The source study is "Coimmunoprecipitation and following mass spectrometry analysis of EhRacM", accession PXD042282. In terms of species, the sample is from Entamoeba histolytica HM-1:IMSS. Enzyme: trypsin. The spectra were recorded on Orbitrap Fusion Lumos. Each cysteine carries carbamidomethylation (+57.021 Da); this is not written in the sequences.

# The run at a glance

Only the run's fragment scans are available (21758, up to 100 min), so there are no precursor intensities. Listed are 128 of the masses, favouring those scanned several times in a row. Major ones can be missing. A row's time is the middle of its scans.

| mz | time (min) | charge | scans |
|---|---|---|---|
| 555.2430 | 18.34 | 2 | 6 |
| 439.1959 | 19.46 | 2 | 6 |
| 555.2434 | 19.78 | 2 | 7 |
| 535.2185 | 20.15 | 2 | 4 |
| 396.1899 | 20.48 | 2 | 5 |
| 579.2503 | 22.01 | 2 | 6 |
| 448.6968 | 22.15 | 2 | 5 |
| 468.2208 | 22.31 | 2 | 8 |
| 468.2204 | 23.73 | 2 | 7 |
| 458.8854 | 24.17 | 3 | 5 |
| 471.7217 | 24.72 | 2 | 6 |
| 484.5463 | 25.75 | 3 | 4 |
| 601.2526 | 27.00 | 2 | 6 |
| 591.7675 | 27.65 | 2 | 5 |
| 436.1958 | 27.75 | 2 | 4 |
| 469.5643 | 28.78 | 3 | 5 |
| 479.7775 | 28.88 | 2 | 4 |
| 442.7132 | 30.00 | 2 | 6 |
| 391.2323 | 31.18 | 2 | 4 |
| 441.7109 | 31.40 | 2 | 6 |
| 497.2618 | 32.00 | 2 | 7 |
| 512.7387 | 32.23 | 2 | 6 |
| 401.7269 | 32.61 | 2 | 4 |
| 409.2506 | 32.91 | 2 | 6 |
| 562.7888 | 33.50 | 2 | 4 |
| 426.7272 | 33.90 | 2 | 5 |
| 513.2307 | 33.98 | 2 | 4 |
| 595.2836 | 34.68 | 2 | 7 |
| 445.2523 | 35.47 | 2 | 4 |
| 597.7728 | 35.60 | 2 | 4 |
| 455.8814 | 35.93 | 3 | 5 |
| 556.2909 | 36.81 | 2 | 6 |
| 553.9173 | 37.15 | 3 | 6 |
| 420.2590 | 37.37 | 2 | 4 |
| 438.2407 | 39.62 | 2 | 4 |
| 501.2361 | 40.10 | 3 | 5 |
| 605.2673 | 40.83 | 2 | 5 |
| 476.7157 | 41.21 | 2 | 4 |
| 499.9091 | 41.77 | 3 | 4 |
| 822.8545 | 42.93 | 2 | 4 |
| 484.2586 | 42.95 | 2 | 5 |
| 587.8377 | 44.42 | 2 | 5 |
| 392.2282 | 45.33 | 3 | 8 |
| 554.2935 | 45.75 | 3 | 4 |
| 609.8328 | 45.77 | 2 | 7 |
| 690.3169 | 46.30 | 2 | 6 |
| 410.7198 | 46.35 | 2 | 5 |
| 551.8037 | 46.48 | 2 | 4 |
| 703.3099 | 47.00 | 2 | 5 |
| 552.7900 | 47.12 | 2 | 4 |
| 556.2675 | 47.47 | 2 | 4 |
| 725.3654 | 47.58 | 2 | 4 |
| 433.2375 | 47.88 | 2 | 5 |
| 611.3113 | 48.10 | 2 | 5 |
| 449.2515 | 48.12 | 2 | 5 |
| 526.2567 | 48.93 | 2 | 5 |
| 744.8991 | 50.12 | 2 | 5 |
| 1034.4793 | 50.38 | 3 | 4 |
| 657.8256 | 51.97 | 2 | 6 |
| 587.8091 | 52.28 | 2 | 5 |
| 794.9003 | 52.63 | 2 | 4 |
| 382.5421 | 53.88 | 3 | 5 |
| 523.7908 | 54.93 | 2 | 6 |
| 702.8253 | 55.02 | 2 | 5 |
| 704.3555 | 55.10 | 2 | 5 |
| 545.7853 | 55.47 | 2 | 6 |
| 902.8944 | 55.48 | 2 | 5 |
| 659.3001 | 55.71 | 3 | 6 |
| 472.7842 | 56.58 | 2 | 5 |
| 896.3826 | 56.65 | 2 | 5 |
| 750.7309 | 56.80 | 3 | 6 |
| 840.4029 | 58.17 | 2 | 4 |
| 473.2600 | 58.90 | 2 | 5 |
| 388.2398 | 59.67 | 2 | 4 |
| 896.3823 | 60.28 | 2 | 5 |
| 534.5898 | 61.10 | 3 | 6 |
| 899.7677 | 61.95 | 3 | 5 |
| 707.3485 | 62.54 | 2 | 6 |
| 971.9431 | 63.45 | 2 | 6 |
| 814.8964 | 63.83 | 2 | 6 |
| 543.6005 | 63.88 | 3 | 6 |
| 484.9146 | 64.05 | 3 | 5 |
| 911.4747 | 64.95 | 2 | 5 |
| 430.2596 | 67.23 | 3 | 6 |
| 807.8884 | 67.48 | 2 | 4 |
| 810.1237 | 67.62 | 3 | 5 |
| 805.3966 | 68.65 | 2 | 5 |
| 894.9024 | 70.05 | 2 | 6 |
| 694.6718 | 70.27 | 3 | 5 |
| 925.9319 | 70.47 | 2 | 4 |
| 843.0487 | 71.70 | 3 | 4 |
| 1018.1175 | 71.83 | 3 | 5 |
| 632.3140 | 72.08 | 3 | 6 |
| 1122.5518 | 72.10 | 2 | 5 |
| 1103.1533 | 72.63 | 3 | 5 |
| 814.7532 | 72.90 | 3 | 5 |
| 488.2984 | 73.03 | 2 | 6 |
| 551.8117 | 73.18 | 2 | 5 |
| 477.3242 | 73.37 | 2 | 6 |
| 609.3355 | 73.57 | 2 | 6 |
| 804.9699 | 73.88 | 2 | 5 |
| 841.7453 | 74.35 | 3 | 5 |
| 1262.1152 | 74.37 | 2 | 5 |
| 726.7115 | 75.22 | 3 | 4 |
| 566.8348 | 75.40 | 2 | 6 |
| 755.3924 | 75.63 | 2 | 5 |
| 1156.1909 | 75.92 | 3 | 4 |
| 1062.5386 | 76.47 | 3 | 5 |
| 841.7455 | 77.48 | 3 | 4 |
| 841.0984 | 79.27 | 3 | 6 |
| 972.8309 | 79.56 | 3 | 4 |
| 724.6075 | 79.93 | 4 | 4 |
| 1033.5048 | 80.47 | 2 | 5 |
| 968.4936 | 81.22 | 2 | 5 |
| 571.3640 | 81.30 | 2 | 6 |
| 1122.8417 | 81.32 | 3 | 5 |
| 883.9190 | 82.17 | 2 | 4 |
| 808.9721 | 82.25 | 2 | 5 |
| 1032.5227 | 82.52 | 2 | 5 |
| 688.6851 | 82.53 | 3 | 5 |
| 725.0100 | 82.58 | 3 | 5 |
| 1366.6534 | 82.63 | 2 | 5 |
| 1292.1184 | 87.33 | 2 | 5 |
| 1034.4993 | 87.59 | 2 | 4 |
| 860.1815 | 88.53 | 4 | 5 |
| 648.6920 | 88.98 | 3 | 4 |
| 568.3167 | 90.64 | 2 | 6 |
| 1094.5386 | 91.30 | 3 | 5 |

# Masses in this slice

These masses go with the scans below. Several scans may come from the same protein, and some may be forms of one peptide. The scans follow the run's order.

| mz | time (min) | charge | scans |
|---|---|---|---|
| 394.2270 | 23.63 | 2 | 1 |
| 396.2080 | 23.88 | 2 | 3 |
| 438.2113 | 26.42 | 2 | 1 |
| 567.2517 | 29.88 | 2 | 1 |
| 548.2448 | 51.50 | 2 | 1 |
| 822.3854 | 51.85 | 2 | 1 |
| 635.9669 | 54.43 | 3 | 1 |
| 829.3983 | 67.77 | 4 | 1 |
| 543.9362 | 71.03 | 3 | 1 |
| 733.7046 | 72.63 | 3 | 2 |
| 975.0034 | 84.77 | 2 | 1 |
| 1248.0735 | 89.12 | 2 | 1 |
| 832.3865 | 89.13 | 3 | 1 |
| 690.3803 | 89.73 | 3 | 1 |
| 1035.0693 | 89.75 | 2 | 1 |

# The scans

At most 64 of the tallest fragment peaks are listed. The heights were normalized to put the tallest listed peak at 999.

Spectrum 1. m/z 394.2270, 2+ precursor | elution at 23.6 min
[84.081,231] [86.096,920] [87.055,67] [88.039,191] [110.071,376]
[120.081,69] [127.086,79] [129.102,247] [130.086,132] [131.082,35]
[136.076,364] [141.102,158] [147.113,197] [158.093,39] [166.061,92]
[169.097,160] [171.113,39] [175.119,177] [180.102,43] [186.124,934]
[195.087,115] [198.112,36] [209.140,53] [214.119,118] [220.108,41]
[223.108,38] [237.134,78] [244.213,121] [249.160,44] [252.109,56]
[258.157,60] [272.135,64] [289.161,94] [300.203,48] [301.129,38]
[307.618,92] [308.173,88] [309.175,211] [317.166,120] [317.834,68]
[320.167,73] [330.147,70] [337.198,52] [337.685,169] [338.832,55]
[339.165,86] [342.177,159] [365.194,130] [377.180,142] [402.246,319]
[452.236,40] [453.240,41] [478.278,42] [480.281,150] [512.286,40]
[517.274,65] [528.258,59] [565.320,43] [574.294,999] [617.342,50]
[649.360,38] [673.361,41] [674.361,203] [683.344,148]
Annotation: 147.113: y1+; 480.281: y4+; 617.342: y5+; 309.175: y5++; 674.361: y6+; 337.685: y6++; 171.113: b2+; 308.173: b3+; 365.194: b4+; 478.278: b5+; 129.102: y1-H2O+; 130.086: y1-NH3+; 337.198: a4+; 252.109: int. GHG; 84.081: Imm-K-NH3; 86.096: Imm-L/I; 110.071: Imm-H; 136.076: Imm-Y
Assignment: IGHGIYK, probability 0.99
Source protein: Uncharacterized protein (EHI_048240, C4M4B5)
Further peaks fit a co-eluting peptide: NVGDINR [z=2] - 175.119: y1+; 214.119: b2+; 289.161: y2+; 402.246: y3+; 517.274: y4+; 574.294: y5+; 673.361: y6+

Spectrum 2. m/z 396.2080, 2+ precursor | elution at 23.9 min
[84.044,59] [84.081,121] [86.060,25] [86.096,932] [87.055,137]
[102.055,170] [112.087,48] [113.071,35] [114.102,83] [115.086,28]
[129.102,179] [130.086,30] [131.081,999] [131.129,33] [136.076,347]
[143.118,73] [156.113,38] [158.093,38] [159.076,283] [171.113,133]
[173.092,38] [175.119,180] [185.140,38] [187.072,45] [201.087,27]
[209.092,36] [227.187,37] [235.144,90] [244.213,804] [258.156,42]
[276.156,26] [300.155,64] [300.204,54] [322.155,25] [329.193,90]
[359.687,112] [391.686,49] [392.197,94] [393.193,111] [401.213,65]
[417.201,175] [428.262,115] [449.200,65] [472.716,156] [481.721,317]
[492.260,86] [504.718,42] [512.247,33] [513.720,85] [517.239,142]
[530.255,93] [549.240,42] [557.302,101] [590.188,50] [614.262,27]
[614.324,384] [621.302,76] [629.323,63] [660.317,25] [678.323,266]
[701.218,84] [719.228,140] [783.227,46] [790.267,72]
Annotation: 175.119: y1+; 322.155: y2+; 393.193: y3+; 492.260: y4+; 621.302: y5+; 678.323: y6+; 171.113: b2+; 300.155: b3+; 158.093: y1-NH3+; 258.156: y2-CH4SO+; 329.193: y3-CH4SO+; 428.262: y4-CH4SO+; 557.302: y5-CH4SO+; 614.324: y6-CH4SO+; 660.317: y6-H2O+; 143.118: a2+; 84.044: Imm-E-H2O; 86.096: Imm-L/I; 102.055: Imm-E; 112.087: Imm-R-NH3
Assignment: LGEVAM[Oxidation]R, probability 0.99
Source protein: Uncharacterized protein (EHI_048240, C4M4B5)

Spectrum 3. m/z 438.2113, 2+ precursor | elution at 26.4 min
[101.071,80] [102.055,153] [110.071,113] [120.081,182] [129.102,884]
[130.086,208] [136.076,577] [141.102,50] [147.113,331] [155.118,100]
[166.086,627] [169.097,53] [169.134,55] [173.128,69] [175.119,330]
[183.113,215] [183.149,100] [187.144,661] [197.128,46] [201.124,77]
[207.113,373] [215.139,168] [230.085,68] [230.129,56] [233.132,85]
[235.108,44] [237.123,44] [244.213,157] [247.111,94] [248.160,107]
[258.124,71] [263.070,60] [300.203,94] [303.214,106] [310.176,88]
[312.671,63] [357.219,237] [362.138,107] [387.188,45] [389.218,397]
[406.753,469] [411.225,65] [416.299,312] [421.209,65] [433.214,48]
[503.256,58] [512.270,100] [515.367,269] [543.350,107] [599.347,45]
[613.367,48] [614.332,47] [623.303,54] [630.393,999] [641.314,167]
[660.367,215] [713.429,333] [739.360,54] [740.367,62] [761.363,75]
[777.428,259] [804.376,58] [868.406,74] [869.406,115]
Annotation: 147.113: y1+; 248.160: y2+; 411.225: y3+; 512.270: y4+; 641.314: y5+; 804.376: y6+; 235.108: b2+; 129.102: y1-H2O+; 130.086: y1-NH3+; 623.303: y5-H2O+; 207.113: a2+; 102.055: Imm-E; 136.076: Imm-Y
Assignment: AYETYTK, probability 0.99
Source protein: Autophagocytosis protein, putative (EHI_194330, C4LZU7)
Further peaks fit a co-eluting peptide: VM[Oxidation]DVLKR [z=2] - 175.119: y1+; 247.111: b2+; 303.214: y2+; 362.138: b3+; 416.299: y3+; 515.367: y4+; 630.393: y5+; 777.428: y6+

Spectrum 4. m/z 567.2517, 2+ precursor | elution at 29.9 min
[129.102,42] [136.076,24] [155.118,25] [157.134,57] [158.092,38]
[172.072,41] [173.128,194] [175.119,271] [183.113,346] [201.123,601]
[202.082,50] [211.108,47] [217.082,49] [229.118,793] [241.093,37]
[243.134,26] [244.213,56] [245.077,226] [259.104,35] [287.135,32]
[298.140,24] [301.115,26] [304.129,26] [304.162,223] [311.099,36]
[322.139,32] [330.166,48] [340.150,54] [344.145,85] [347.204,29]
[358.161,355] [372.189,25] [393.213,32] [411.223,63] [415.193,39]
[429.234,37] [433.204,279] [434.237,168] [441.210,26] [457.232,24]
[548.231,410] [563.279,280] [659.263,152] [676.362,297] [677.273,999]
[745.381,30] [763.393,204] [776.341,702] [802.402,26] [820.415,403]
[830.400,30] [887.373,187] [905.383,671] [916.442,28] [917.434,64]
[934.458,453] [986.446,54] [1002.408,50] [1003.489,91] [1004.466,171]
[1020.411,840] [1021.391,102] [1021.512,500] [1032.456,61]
Annotation: 175.119: y1+; 304.162: y2+; 433.204: y3+; 548.231: y4+; 677.273: y5+; 776.341: y6+; 905.383: y7+; 1020.411: y8+; 229.118: b2+; 358.161: b3+; 457.232: b4+; 158.092: y1-NH3+; 287.135: y2-NH3+; 415.193: y3-H2O+; 659.263: y5-H2O+; 887.373: y7-H2O+; 1002.408: y8-H2O+; 211.108: b2-H2O+; 340.150: b3-H2O+; 201.123: a2+; 330.166: a3+; 429.234: a4+; 217.082: int. DE-CO; 245.077: int. DE; 344.145: int. DEV
Assignment: LDEVEDEER, probability 0.99
Source protein: Uncharacterized protein (EHI_048240, C4M4B5)
Further peaks fit a co-eluting peptide: ISNGSLESTAR [z=2] - 347.204: y3+; 372.189: b4+; 434.237: y4+; 563.279: y5+; 676.362: y6+; 763.393: y7+; 820.415: y8+; 934.458: y9+

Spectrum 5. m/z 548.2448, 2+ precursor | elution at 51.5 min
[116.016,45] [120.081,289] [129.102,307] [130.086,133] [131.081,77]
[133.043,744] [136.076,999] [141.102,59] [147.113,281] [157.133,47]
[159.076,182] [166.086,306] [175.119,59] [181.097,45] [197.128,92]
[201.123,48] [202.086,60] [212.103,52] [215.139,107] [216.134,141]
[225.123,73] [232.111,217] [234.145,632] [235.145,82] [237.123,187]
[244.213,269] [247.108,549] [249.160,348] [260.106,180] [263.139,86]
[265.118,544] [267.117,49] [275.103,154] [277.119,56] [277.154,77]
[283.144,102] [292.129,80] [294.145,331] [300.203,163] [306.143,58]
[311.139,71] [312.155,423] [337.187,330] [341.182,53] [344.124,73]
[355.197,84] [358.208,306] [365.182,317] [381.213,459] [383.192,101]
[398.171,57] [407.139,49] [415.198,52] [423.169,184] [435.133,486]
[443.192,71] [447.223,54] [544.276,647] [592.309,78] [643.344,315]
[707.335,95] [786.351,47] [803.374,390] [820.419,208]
Annotation: 147.113: y1+; 234.145: y2+; 381.213: y3+; 544.276: y4+; 643.344: y5+; 803.374: y6+; 129.102: y1-H2O+; 130.086: y1-NH3+; 216.134: y2-H2O+; 786.351: y6-NH3+; 275.103: b2-H2O+; 435.133: b3-H2O+; 265.118: a2+; 232.111: int. CV-CO; 235.145: int. VY-CO; 260.106: int. CV; 263.139: int. VY; 283.144: int. YF-CO; 311.139: int. YF; 398.171: int. YFS; 423.169: int. YCV; 120.081: Imm-F; 133.043: Imm-C(cam); 136.076: Imm-Y
Assignment: EYCVYFSK, probability 0.99
Source protein: Eukaryotic translation elongation factor 1 gamma, putative (EHI_119540, C4M7Y2)
Further peaks fit a co-eluting peptide: YIIDYAPNK [z=2] - 277.154: b2+; 358.208: y3+; 592.309: y5+; 707.335: y6+; 820.419: y7+

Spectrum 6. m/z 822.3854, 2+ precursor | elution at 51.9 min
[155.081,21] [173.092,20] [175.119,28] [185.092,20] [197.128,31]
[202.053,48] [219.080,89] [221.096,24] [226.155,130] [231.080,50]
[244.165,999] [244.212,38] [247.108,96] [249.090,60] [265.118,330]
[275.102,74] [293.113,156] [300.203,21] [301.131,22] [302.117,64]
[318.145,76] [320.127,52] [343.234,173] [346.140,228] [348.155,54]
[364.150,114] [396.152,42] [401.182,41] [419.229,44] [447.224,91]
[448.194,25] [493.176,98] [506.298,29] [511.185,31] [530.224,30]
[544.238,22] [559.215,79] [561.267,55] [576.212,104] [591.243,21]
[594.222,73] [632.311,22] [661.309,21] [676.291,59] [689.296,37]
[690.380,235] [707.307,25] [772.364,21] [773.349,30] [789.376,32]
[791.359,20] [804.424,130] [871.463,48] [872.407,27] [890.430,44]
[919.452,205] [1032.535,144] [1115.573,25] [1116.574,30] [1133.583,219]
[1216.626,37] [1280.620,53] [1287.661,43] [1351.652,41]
Annotation: 244.165: y2+; 343.234: y3+; 506.298: y4+; 690.380: y6+; 804.424: y7+; 919.452: y8+; 1032.535: y9+; 1133.583: y10+; 1280.620: y11+; 1351.652: y12+; 293.113: b2+; 364.150: b3+; 511.185: b4+; 226.155: y2-H2O+; 1115.573: y10-H2O+; 1216.626: y11-CH4SO+; 1287.661: y12-CH4SO+; 275.102: b2-H2O+; 346.140: b3-H2O+; 493.176: b4-H2O+; 594.222: b5-H2O+; 707.307: b6-H2O+; 265.118: a2+; 185.092: int. PS; 197.128: int. VP; 219.080: int. AM[Oxidation]; 221.096: int. M[Oxidation]T-CO; 231.080: int. M[Oxidation]T-H2O; 249.090: int. M[Oxidation]T; 302.117: int. AM[Oxidation]T-H2O; 320.127: int. AM[Oxidation]T; 348.155: int. PSY; 447.224: int. PSYV; 1116.574: y10-H2O+ isotope
Assignment: EYAM[Oxidation]TLDNPSYVPK, probability 0.99
Source protein: HEAT repeat domain containing protein (EHI_069480, C4LWN6)

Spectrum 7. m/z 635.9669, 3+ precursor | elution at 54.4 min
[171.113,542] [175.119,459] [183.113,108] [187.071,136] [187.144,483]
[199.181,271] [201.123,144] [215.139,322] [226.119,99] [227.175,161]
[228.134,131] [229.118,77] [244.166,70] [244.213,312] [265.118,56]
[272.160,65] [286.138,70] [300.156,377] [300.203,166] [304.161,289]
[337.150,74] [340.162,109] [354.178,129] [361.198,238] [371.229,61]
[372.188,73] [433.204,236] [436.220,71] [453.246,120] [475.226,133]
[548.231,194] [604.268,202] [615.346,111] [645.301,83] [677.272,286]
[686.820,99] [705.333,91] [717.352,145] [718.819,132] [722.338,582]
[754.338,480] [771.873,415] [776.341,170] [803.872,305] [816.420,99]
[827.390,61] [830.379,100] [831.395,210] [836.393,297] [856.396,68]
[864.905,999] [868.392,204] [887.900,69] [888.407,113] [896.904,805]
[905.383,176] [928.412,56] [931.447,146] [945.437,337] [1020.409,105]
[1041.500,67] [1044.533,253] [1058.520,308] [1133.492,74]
Compared with scan 2, the neutral mass is about 1114.48 Da heavier. Shared peaks include that scan's b2+, b3+ and y1+.
Annotation: 175.119: y1+; 304.161: y2+; 433.204: y3+; 548.231: y4+; 677.272: y5+; 776.341: y6+; 905.383: y7+; 1020.409: y8+; 1133.492: y9+; 645.301: y10++; 718.819: y11++; 754.338: y12++; 803.872: y13++; 868.392: y14++; 896.904: y15++; 171.113: b2+; 300.156: b3+; 686.820: y11-CH4SO++; 722.338: y12-CH4SO++; 771.873: y13-CH4SO++; 836.393: y14-CH4SO++; 864.905: y15-CH4SO++; 887.900: y15-H2O++; 272.160: a3+; 286.138: int. GEV; 888.407: y15-H2O++ isotope
Assignment: LGEVAM[Oxidation]RLDEVEDEER, probability 0.99
Source protein: Uncharacterized protein (EHI_048240, C4M4B5)

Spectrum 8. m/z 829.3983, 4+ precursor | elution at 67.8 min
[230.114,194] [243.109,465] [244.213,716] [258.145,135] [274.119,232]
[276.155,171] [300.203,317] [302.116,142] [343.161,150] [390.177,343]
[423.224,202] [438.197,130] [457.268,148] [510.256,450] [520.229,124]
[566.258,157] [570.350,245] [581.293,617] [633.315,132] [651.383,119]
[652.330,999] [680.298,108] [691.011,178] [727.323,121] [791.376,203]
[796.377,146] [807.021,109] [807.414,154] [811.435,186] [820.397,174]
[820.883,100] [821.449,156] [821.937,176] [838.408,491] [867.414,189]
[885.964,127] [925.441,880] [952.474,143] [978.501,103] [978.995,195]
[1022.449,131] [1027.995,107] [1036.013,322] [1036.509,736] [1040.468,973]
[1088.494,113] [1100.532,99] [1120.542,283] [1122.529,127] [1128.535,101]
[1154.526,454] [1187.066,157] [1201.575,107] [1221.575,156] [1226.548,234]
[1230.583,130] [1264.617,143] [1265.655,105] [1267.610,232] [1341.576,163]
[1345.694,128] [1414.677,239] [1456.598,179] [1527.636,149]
Annotation: 276.155: y2+; 423.224: y3+; 510.256: y4+; 581.293: y5+; 652.330: y6+; 838.408: y7+; 925.441: y8+; 1040.468: y9+; 1226.548: y10+; 1341.576: y11+; 1456.598: y12+; 1527.636: y13+; 258.145: y2-H2O+; 820.397: y7-H2O+; 1022.449: y9-H2O+; 438.197: b4-NH3+; 566.258: b5-NH3+; 680.298: b6-NH3+; 807.414: b7-H2O+; 1120.542: b10-NH3+; 1345.694: b12-NH3+; 821.937: b15-NH3++; 885.964: b16-NH3++; 978.501: b18-H2O++; 978.995: b18-NH3++; 1036.013: b19-H2O++; 1036.509: b19-NH3++; 1187.066: b21-NH3++; 1230.583: b22-NH3++; 230.114: int. TQ; 243.109: int. QN; 274.119: int. SW; 302.116: int. DW; 651.383: int. PKPTVQ
Assignment: QPTQQNKPSQPKPTVQADDWDSWAASFEK, probability 0.90
Source protein: HEAT repeat domain containing protein (EHI_069480, C4LWN6)

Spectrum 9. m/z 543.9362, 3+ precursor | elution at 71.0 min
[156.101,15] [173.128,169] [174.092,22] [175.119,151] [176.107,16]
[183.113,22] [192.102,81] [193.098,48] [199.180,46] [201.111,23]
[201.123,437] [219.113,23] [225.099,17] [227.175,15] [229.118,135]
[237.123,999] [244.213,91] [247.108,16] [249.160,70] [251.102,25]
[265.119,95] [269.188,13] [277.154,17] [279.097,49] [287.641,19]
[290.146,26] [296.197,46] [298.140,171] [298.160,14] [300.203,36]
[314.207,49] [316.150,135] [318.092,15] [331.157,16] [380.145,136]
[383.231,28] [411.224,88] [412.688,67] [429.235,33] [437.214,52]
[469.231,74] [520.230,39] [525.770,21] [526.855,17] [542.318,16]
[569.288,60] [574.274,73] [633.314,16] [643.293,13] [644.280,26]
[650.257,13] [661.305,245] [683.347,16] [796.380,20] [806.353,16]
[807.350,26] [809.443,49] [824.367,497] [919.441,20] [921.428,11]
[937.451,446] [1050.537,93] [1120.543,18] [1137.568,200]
Annotation: 175.119: y1+; 290.146: y2+; 437.214: y3+; 219.113: y3++; 574.274: y4+; 287.641: y4++; 661.305: y5+; 331.157: y5++; 824.367: y6+; 412.688: y6++; 937.451: y7+; 469.231: y7++; 1050.537: y8+; 525.770: y8++; 1137.568: y9+; 569.288: y9++; 683.347: y11++; 265.119: b2+; 380.145: b3+; 643.293: y5-H2O+; 644.280: y5-NH3+; 806.353: y6-H2O+; 807.350: y6-NH3+; 919.441: y7-H2O+; 1120.543: y9-NH3+; 247.108: b2-H2O+; 237.123: a2+; 173.128: int. IS-CO; 183.113: int. IS-H2O; 199.180: int. II-CO; 201.123: int. IS; 225.099: int. SH; 227.175: int. II; 229.118: int. DI; 249.160: int. IY-CO; 251.102: int. YS; 277.154: int. IY; 279.097: int. YD; 296.197: int. ISI-H2O; 298.140: int. DIS-H2O; 314.207: int. ISI; 316.150: int. DIS; 429.235: int. DISI
Assignment: TYDISIIYSHFDR, probability 0.99
Source protein: Autophagocytosis protein, putative (EHI_194330, C4LZU7)

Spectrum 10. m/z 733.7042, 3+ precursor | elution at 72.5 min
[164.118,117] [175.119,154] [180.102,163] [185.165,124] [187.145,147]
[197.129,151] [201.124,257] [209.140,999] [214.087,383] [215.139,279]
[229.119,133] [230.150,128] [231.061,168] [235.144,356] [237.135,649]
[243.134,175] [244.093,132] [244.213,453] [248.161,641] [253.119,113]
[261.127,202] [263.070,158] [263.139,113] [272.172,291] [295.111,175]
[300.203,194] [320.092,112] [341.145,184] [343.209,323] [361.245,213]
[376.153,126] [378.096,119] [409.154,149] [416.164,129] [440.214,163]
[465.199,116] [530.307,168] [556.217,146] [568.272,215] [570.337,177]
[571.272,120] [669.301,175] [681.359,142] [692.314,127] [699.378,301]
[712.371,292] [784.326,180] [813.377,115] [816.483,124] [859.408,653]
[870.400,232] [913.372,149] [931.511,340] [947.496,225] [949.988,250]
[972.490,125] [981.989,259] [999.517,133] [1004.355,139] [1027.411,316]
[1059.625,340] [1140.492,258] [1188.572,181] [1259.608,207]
Annotation: 248.161: y2+; 361.245: y3+; 816.483: y7+; 931.511: y8+; 530.307: y9++; 981.989: y17++; 237.135: b2+; 556.217: b5+; 669.301: b6+; 784.326: b7+; 913.372: b8+; 1027.411: b9+; 1140.492: b10+; 692.314: b12++; 813.377: b14++; 870.400: b15++; 230.150: y2-H2O+; 949.988: y17-CH4SO++; 209.140: a2+; 712.371: precursor-CH4SO+++; 187.145: int. IT-CO; 197.129: int. IT-H2O; 201.124: int. ID-CO; 215.139: int. IT; 229.119: int. ID; 243.134: int. LE; 244.093: int. EN; 261.127: int. M[Oxidation]I; 263.070: int. DM[Oxidation]; 320.092: int. GDM[Oxidation]; 376.153: int. DM[Oxidation]I
Assignment: HVGDM[Oxidation]IDENIKDLENVITK, probability 0.99
Source protein: Uncharacterized protein (EHI_048240, C4M4B5)
Further peaks fit a co-eluting peptide: YVPENVQIAESICEQVAPR [z=3] - 175.119: y1+; 263.139: b2+; 272.172: y2+; 343.209: y3+; 570.337: y5+; 699.378: y6+; 859.408: y7+; 972.490: y8+; 1188.572: y10+; 1259.608: y11+

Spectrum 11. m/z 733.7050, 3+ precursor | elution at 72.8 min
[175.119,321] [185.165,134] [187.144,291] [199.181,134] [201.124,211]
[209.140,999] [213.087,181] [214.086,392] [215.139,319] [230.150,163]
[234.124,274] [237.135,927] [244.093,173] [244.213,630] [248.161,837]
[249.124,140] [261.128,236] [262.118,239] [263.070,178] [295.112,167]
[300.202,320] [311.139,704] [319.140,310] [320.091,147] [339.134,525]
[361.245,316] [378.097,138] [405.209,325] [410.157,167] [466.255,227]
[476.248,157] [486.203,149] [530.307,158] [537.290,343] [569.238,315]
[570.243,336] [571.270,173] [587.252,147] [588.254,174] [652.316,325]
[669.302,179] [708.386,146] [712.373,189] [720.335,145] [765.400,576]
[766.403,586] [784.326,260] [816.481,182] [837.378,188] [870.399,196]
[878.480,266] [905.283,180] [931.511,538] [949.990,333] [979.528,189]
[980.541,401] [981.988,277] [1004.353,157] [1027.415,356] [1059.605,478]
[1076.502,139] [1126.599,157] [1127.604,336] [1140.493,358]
The same precursor as scan 10 and at about the same time. Shared peaks include that scan's b10+, b15++, y2+, y3+, y7+, y8+, y9++ and y17++.
Annotation: 248.161: y2+; 361.245: y3+; 816.481: y7+; 931.511: y8+; 466.255: y8++; 1059.605: y9+; 530.307: y9++; 708.386: y12++; 981.988: y17++; 237.135: b2+; 669.302: b6+; 784.326: b7+; 1027.415: b9+; 1140.493: b10+; 870.399: b15++; 230.150: y2-H2O+; 949.990: y17-CH4SO++; 720.335: b7-CH4SO+; 1076.502: b10-CH4SO+; 209.140: a2+; 712.373: precursor-CH4SO+++; 320.091: int. GDM[Oxidation]
Assignment: HVGDM[Oxidation]IDENIKDLENVITK, probability 0.99
Source protein: Uncharacterized protein (EHI_048240, C4M4B5)

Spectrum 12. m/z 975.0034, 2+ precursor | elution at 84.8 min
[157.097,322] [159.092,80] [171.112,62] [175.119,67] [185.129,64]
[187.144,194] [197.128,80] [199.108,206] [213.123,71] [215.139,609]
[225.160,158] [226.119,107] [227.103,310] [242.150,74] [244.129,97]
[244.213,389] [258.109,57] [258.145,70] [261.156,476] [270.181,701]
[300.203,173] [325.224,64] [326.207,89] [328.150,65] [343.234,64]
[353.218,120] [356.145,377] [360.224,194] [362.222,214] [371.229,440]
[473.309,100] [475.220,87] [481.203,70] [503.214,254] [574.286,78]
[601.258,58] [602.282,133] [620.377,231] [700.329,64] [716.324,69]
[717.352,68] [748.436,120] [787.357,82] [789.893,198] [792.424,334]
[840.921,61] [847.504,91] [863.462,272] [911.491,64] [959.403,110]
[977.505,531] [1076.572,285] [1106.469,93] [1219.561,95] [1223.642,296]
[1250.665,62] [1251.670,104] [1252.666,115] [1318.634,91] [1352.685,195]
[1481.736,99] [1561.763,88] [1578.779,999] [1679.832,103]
Annotation: 261.156: y2+; 360.224: y3+; 473.309: y4+; 620.377: y5+; 792.424: y7+; 863.462: y8+; 977.505: y9+; 1076.572: y10+; 1223.642: y11+; 1352.685: y12+; 1481.736: y13+; 1578.779: y14+; 789.893: y14++; 1679.832: y15+; 157.097: b2+; 270.181: b3+; 371.229: b4+; 244.129: y2-NH3+; 1561.763: y14-NH3+; 353.218: b4-H2O+; 343.234: a4+; 171.112: int. TP-CO; 187.144: int. LT-CO; 197.128: int. LT-H2O; 199.108: int. TP; 215.139: int. LT; 227.103: int. PE; 328.150: int. TPE; 356.145: int. PEE; 503.214: int. PEEF; 602.282: int. PEEFV; 716.324: int. PEEFVN
Assignment: GVLTPEEFVNAGDFLVNK, probability 0.99
Source protein: Autophagocytosis protein, putative (EHI_194330, C4LZU7)

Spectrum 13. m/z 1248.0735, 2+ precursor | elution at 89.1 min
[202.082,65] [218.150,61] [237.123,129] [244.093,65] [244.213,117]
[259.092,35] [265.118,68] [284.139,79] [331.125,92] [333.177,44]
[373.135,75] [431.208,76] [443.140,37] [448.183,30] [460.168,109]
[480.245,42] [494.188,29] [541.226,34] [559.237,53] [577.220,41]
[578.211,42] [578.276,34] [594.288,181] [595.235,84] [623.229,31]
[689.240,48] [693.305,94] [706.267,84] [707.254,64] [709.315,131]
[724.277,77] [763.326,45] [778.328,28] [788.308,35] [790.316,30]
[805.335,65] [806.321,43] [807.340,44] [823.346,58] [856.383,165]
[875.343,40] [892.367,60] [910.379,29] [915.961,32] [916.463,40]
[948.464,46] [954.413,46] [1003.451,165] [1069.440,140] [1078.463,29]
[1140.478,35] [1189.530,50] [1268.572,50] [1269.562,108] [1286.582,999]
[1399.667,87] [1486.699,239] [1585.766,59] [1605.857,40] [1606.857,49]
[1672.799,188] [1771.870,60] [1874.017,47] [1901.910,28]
Annotation: 218.150: y2+; 333.177: y3+; 480.245: y4+; 594.288: y5+; 709.315: y6+; 856.383: y7+; 1003.451: y8+; 1189.530: y9+; 1286.582: y10+; 1399.667: y11+; 1486.699: y12+; 1585.766: y13+; 1672.799: y14+; 1771.870: y15+; 265.118: b2+; 595.235: b5+; 724.277: b6+; 823.346: b7+; 910.379: b8+; 1268.572: y10-H2O+; 1269.562: y10-NH3+; 448.183: b4-H2O+; 577.220: b5-H2O+; 578.211: b5-NH3+; 706.267: b6-H2O+; 707.254: b6-NH3+; 805.335: b7-H2O+; 806.321: b7-NH3+; 892.367: b8-H2O+; 1078.463: b10-H2O+; 237.123: a2+; 202.082: int. SN; 244.093: int. NE; 259.092: int. EE; 284.139: int. PW; 331.125: int. SNE; 373.135: int. NEE; 431.208: int. PWF; 460.168: int. SNEE; 494.188: int. YSNE; 578.276: int. PWFF; 693.305: int. PWFFD; 807.340: int. PWFFDN
Assignment: TYSNEEVSVSIPWFFDNFDAK, probability 0.99
Source protein: Eukaryotic translation elongation factor 1 gamma, putative (EHI_119540, C4M7Y2)

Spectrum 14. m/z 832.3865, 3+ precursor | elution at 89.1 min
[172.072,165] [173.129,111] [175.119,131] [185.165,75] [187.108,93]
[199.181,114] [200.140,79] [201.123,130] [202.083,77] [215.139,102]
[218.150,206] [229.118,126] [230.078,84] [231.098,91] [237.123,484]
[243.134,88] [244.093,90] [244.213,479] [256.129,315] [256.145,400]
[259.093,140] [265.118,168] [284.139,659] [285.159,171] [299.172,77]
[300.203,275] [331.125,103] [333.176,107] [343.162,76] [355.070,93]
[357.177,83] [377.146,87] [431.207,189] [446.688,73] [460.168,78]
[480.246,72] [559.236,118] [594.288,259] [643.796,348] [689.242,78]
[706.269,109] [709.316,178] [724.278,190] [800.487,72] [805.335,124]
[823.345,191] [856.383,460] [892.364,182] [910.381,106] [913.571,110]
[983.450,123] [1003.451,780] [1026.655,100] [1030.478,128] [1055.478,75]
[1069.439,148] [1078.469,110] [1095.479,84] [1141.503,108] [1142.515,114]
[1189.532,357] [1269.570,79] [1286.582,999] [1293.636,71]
Same neutral mass as scan 13, in a different charge state and at about the same time. Recurring here: that scan's y3+, y4+, y5+, y6+, y7+, y8+, y9+ and y10+.
Annotation: 218.150: y2+; 333.176: y3+; 480.246: y4+; 594.288: y5+; 709.316: y6+; 856.383: y7+; 1003.451: y8+; 1189.532: y9+; 1286.582: y10+; 643.796: y10++; 265.118: b2+; 724.278: b6+; 823.345: b7+; 910.381: b8+; 200.140: y2-H2O+; 201.123: y2-NH3+; 706.269: b6-H2O+; 805.335: b7-H2O+; 892.364: b8-H2O+; 1078.469: b10-H2O+; 237.123: a2+; 187.108: int. VS; 202.083: int. SN; 229.118: int. EV; 230.078: int. DN; 231.098: int. EE-CO; 244.093: int. NE; 256.145: int. PW-CO; 259.093: int. EE; 284.139: int. PW; 331.125: int. SNE; 377.146: int. FDN; 431.207: int. PWF; 460.168: int. SNEE
Assignment: TYSNEEVSVSIPWFFDNFDAK, probability 0.99
Source protein: Eukaryotic translation elongation factor 1 gamma, putative (EHI_119540, C4M7Y2)

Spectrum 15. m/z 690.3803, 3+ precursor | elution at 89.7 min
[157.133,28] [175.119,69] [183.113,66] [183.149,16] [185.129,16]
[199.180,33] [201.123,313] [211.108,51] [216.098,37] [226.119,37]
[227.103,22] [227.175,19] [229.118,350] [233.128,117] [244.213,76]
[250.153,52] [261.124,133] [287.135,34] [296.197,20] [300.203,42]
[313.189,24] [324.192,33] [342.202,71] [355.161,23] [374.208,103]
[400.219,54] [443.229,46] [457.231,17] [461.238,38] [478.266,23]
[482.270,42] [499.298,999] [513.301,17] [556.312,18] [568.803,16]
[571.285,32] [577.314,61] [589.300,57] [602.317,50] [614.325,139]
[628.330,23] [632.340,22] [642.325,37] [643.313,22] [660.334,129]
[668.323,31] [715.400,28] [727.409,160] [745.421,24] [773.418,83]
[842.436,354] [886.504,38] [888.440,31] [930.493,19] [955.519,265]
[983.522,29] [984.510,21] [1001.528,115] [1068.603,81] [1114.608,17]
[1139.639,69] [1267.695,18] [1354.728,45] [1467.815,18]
Annotation: 175.119: y1+; 499.298: y4+; 250.153: y4++; 614.325: y5+; 727.409: y6+; 842.436: y7+; 955.519: y8+; 478.266: y8++; 1068.603: y9+; 1139.639: y10+; 1267.695: y11+; 1354.728: y12+; 1467.815: y13+; 229.118: b2+; 342.202: b3+; 602.317: b5+; 715.400: b6+; 930.493: b8+; 1001.528: b9+; 1114.608: b10+; 482.270: y4-NH3+; 211.108: b2-H2O+; 324.192: b3-H2O+; 983.522: b9-H2O+; 984.510: b9-NH3+; 201.123: a2+; 157.133: int. AL-CO; 185.129: int. AL; 199.180: int. LL-CO; 216.098: int. SQ; 226.119: int. PQ; 227.175: int. LL; 233.128: int. PY-CO; 261.124: int. PY; 287.135: int. SQA; 313.189: int. QAL; 374.208: int. IPY; 400.219: int. LSQA; 457.231: int. LDLD; 461.238: int. PYLS; 589.300: int. PYLSQ; 660.334: int. PYLSQA
Assignment: EVIPYLSQALLDLDPQVR, probability 0.99
Source protein: HEAT repeat domain containing protein (EHI_069480, C4LWN6)

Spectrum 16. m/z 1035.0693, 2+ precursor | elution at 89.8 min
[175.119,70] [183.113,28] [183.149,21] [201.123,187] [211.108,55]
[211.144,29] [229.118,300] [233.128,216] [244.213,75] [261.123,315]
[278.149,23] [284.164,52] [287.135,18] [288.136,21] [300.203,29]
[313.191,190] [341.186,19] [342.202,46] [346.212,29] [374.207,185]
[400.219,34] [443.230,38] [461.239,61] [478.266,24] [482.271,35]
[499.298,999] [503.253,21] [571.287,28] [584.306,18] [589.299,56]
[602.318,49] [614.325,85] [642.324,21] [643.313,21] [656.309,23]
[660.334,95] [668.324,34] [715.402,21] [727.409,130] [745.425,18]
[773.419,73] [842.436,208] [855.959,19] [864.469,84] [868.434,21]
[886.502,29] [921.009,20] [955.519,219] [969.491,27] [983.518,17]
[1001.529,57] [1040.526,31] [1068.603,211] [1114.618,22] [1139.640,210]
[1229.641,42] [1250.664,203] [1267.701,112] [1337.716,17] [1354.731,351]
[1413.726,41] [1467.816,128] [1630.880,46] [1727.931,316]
Same neutral mass as scan 15, in a different charge state and at about the same time. The peaks in common include that scan's y6+, y7+, y8+, y9+, y10+, y11+, y12+ and y13+.
Annotation: 175.119: y1+; 499.298: y4+; 614.325: y5+; 727.409: y6+; 842.436: y7+; 955.519: y8+; 1068.603: y9+; 1139.640: y10+; 1267.701: y11+; 1354.731: y12+; 1467.816: y13+; 1630.880: y14+; 1727.931: y15+; 864.469: y15++; 921.009: y16++; 229.118: b2+; 342.202: b3+; 602.318: b5+; 715.402: b6+; 1001.529: b9+; 1114.618: b10+; 482.271: y4-NH3+; 1250.664: y11-NH3+; 1337.716: y12-NH3+; 855.959: y15-NH3++; 211.108: b2-H2O+; 584.306: b5-H2O+; 983.518: b9-H2O+; 201.123: a2+; 183.149: int. IP-CO; 211.144: int. IP; 233.128: int. PY-CO; 261.123: int. PY; 287.135: int. SQA; 374.207: int. IPY; 400.219: int. LSQA; 461.239: int. PYLS; 589.299: int. PYLSQ; 660.334: int. PYLSQA
Assignment: EVIPYLSQALLDLDPQVR, probability 0.99
Source protein: HEAT repeat domain containing protein (EHI_069480, C4LWN6)

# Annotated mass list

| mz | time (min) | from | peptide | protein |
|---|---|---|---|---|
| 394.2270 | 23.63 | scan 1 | IGHGIYK | Uncharacterized protein (C4M4B5) |
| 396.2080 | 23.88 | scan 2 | LGEVAM[Oxidation]R | Uncharacterized protein (C4M4B5) |
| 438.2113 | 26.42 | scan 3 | AYETYTK | Autophagocytosis protein, putative (C4LZU7) |
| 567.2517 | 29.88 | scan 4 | LDEVEDEER | Uncharacterized protein (C4M4B5) |
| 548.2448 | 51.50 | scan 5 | EYCVYFSK | Eukaryotic translation elongation factor 1 gamma, putative (C4M7Y2) |
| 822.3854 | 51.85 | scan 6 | EYAM[Oxidation]TLDNPSYVPK | HEAT repeat domain containing protein (C4LWN6) |
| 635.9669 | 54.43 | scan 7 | LGEVAM[Oxidation]RLDEVEDEER | Uncharacterized protein (C4M4B5) |
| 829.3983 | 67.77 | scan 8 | QPTQQNKPSQPKPTVQADDWDSWAASFEK | HEAT repeat domain containing protein (C4LWN6) |
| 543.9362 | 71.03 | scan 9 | TYDISIIYSHFDR | Autophagocytosis protein, putative (C4LZU7) |
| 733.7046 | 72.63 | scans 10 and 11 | HVGDM[Oxidation]IDENIKDLENVITK | Uncharacterized protein (C4M4B5) |
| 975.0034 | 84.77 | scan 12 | GVLTPEEFVNAGDFLVNK | Autophagocytosis protein, putative (C4LZU7) |
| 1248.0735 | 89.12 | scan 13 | TYSNEEVSVSIPWFFDNFDAK | Eukaryotic translation elongation factor 1 gamma, putative (C4M7Y2) |
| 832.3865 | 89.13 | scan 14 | TYSNEEVSVSIPWFFDNFDAK | Eukaryotic translation elongation factor 1 gamma, putative (C4M7Y2) |
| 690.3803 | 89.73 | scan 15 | EVIPYLSQALLDLDPQVR | HEAT repeat domain containing protein (C4LWN6) |
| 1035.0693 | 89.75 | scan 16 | EVIPYLSQALLDLDPQVR | HEAT repeat domain containing protein (C4LWN6) |

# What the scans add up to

- Scans 1, 2, 4, 7, 10 and 11: 5 peptides of Uncharacterized protein (EHI_048240, C4M4B5). These scans cover residues 34-68 and 157-163 of its 169 residues.
- Scans 3, 9 and 12: 3 peptides of Autophagocytosis protein, putative (EHI_194330, C4LZU7). These scans cover residues 11-17, 35-52 and 156-168 of its 268 residues.
- Scans 5, 13 and 14: 2 peptides of Eukaryotic translation elongation factor 1 gamma, putative (EHI_119540, C4M7Y2). These scans cover residues 22-50 of its 156 residues.
- Scans 6, 8, 15 and 16: 3 peptides of HEAT repeat domain containing protein (EHI_069480, C4LWN6). These scans cover residues 510-527, 543-556 and 621-649 of its 707 residues.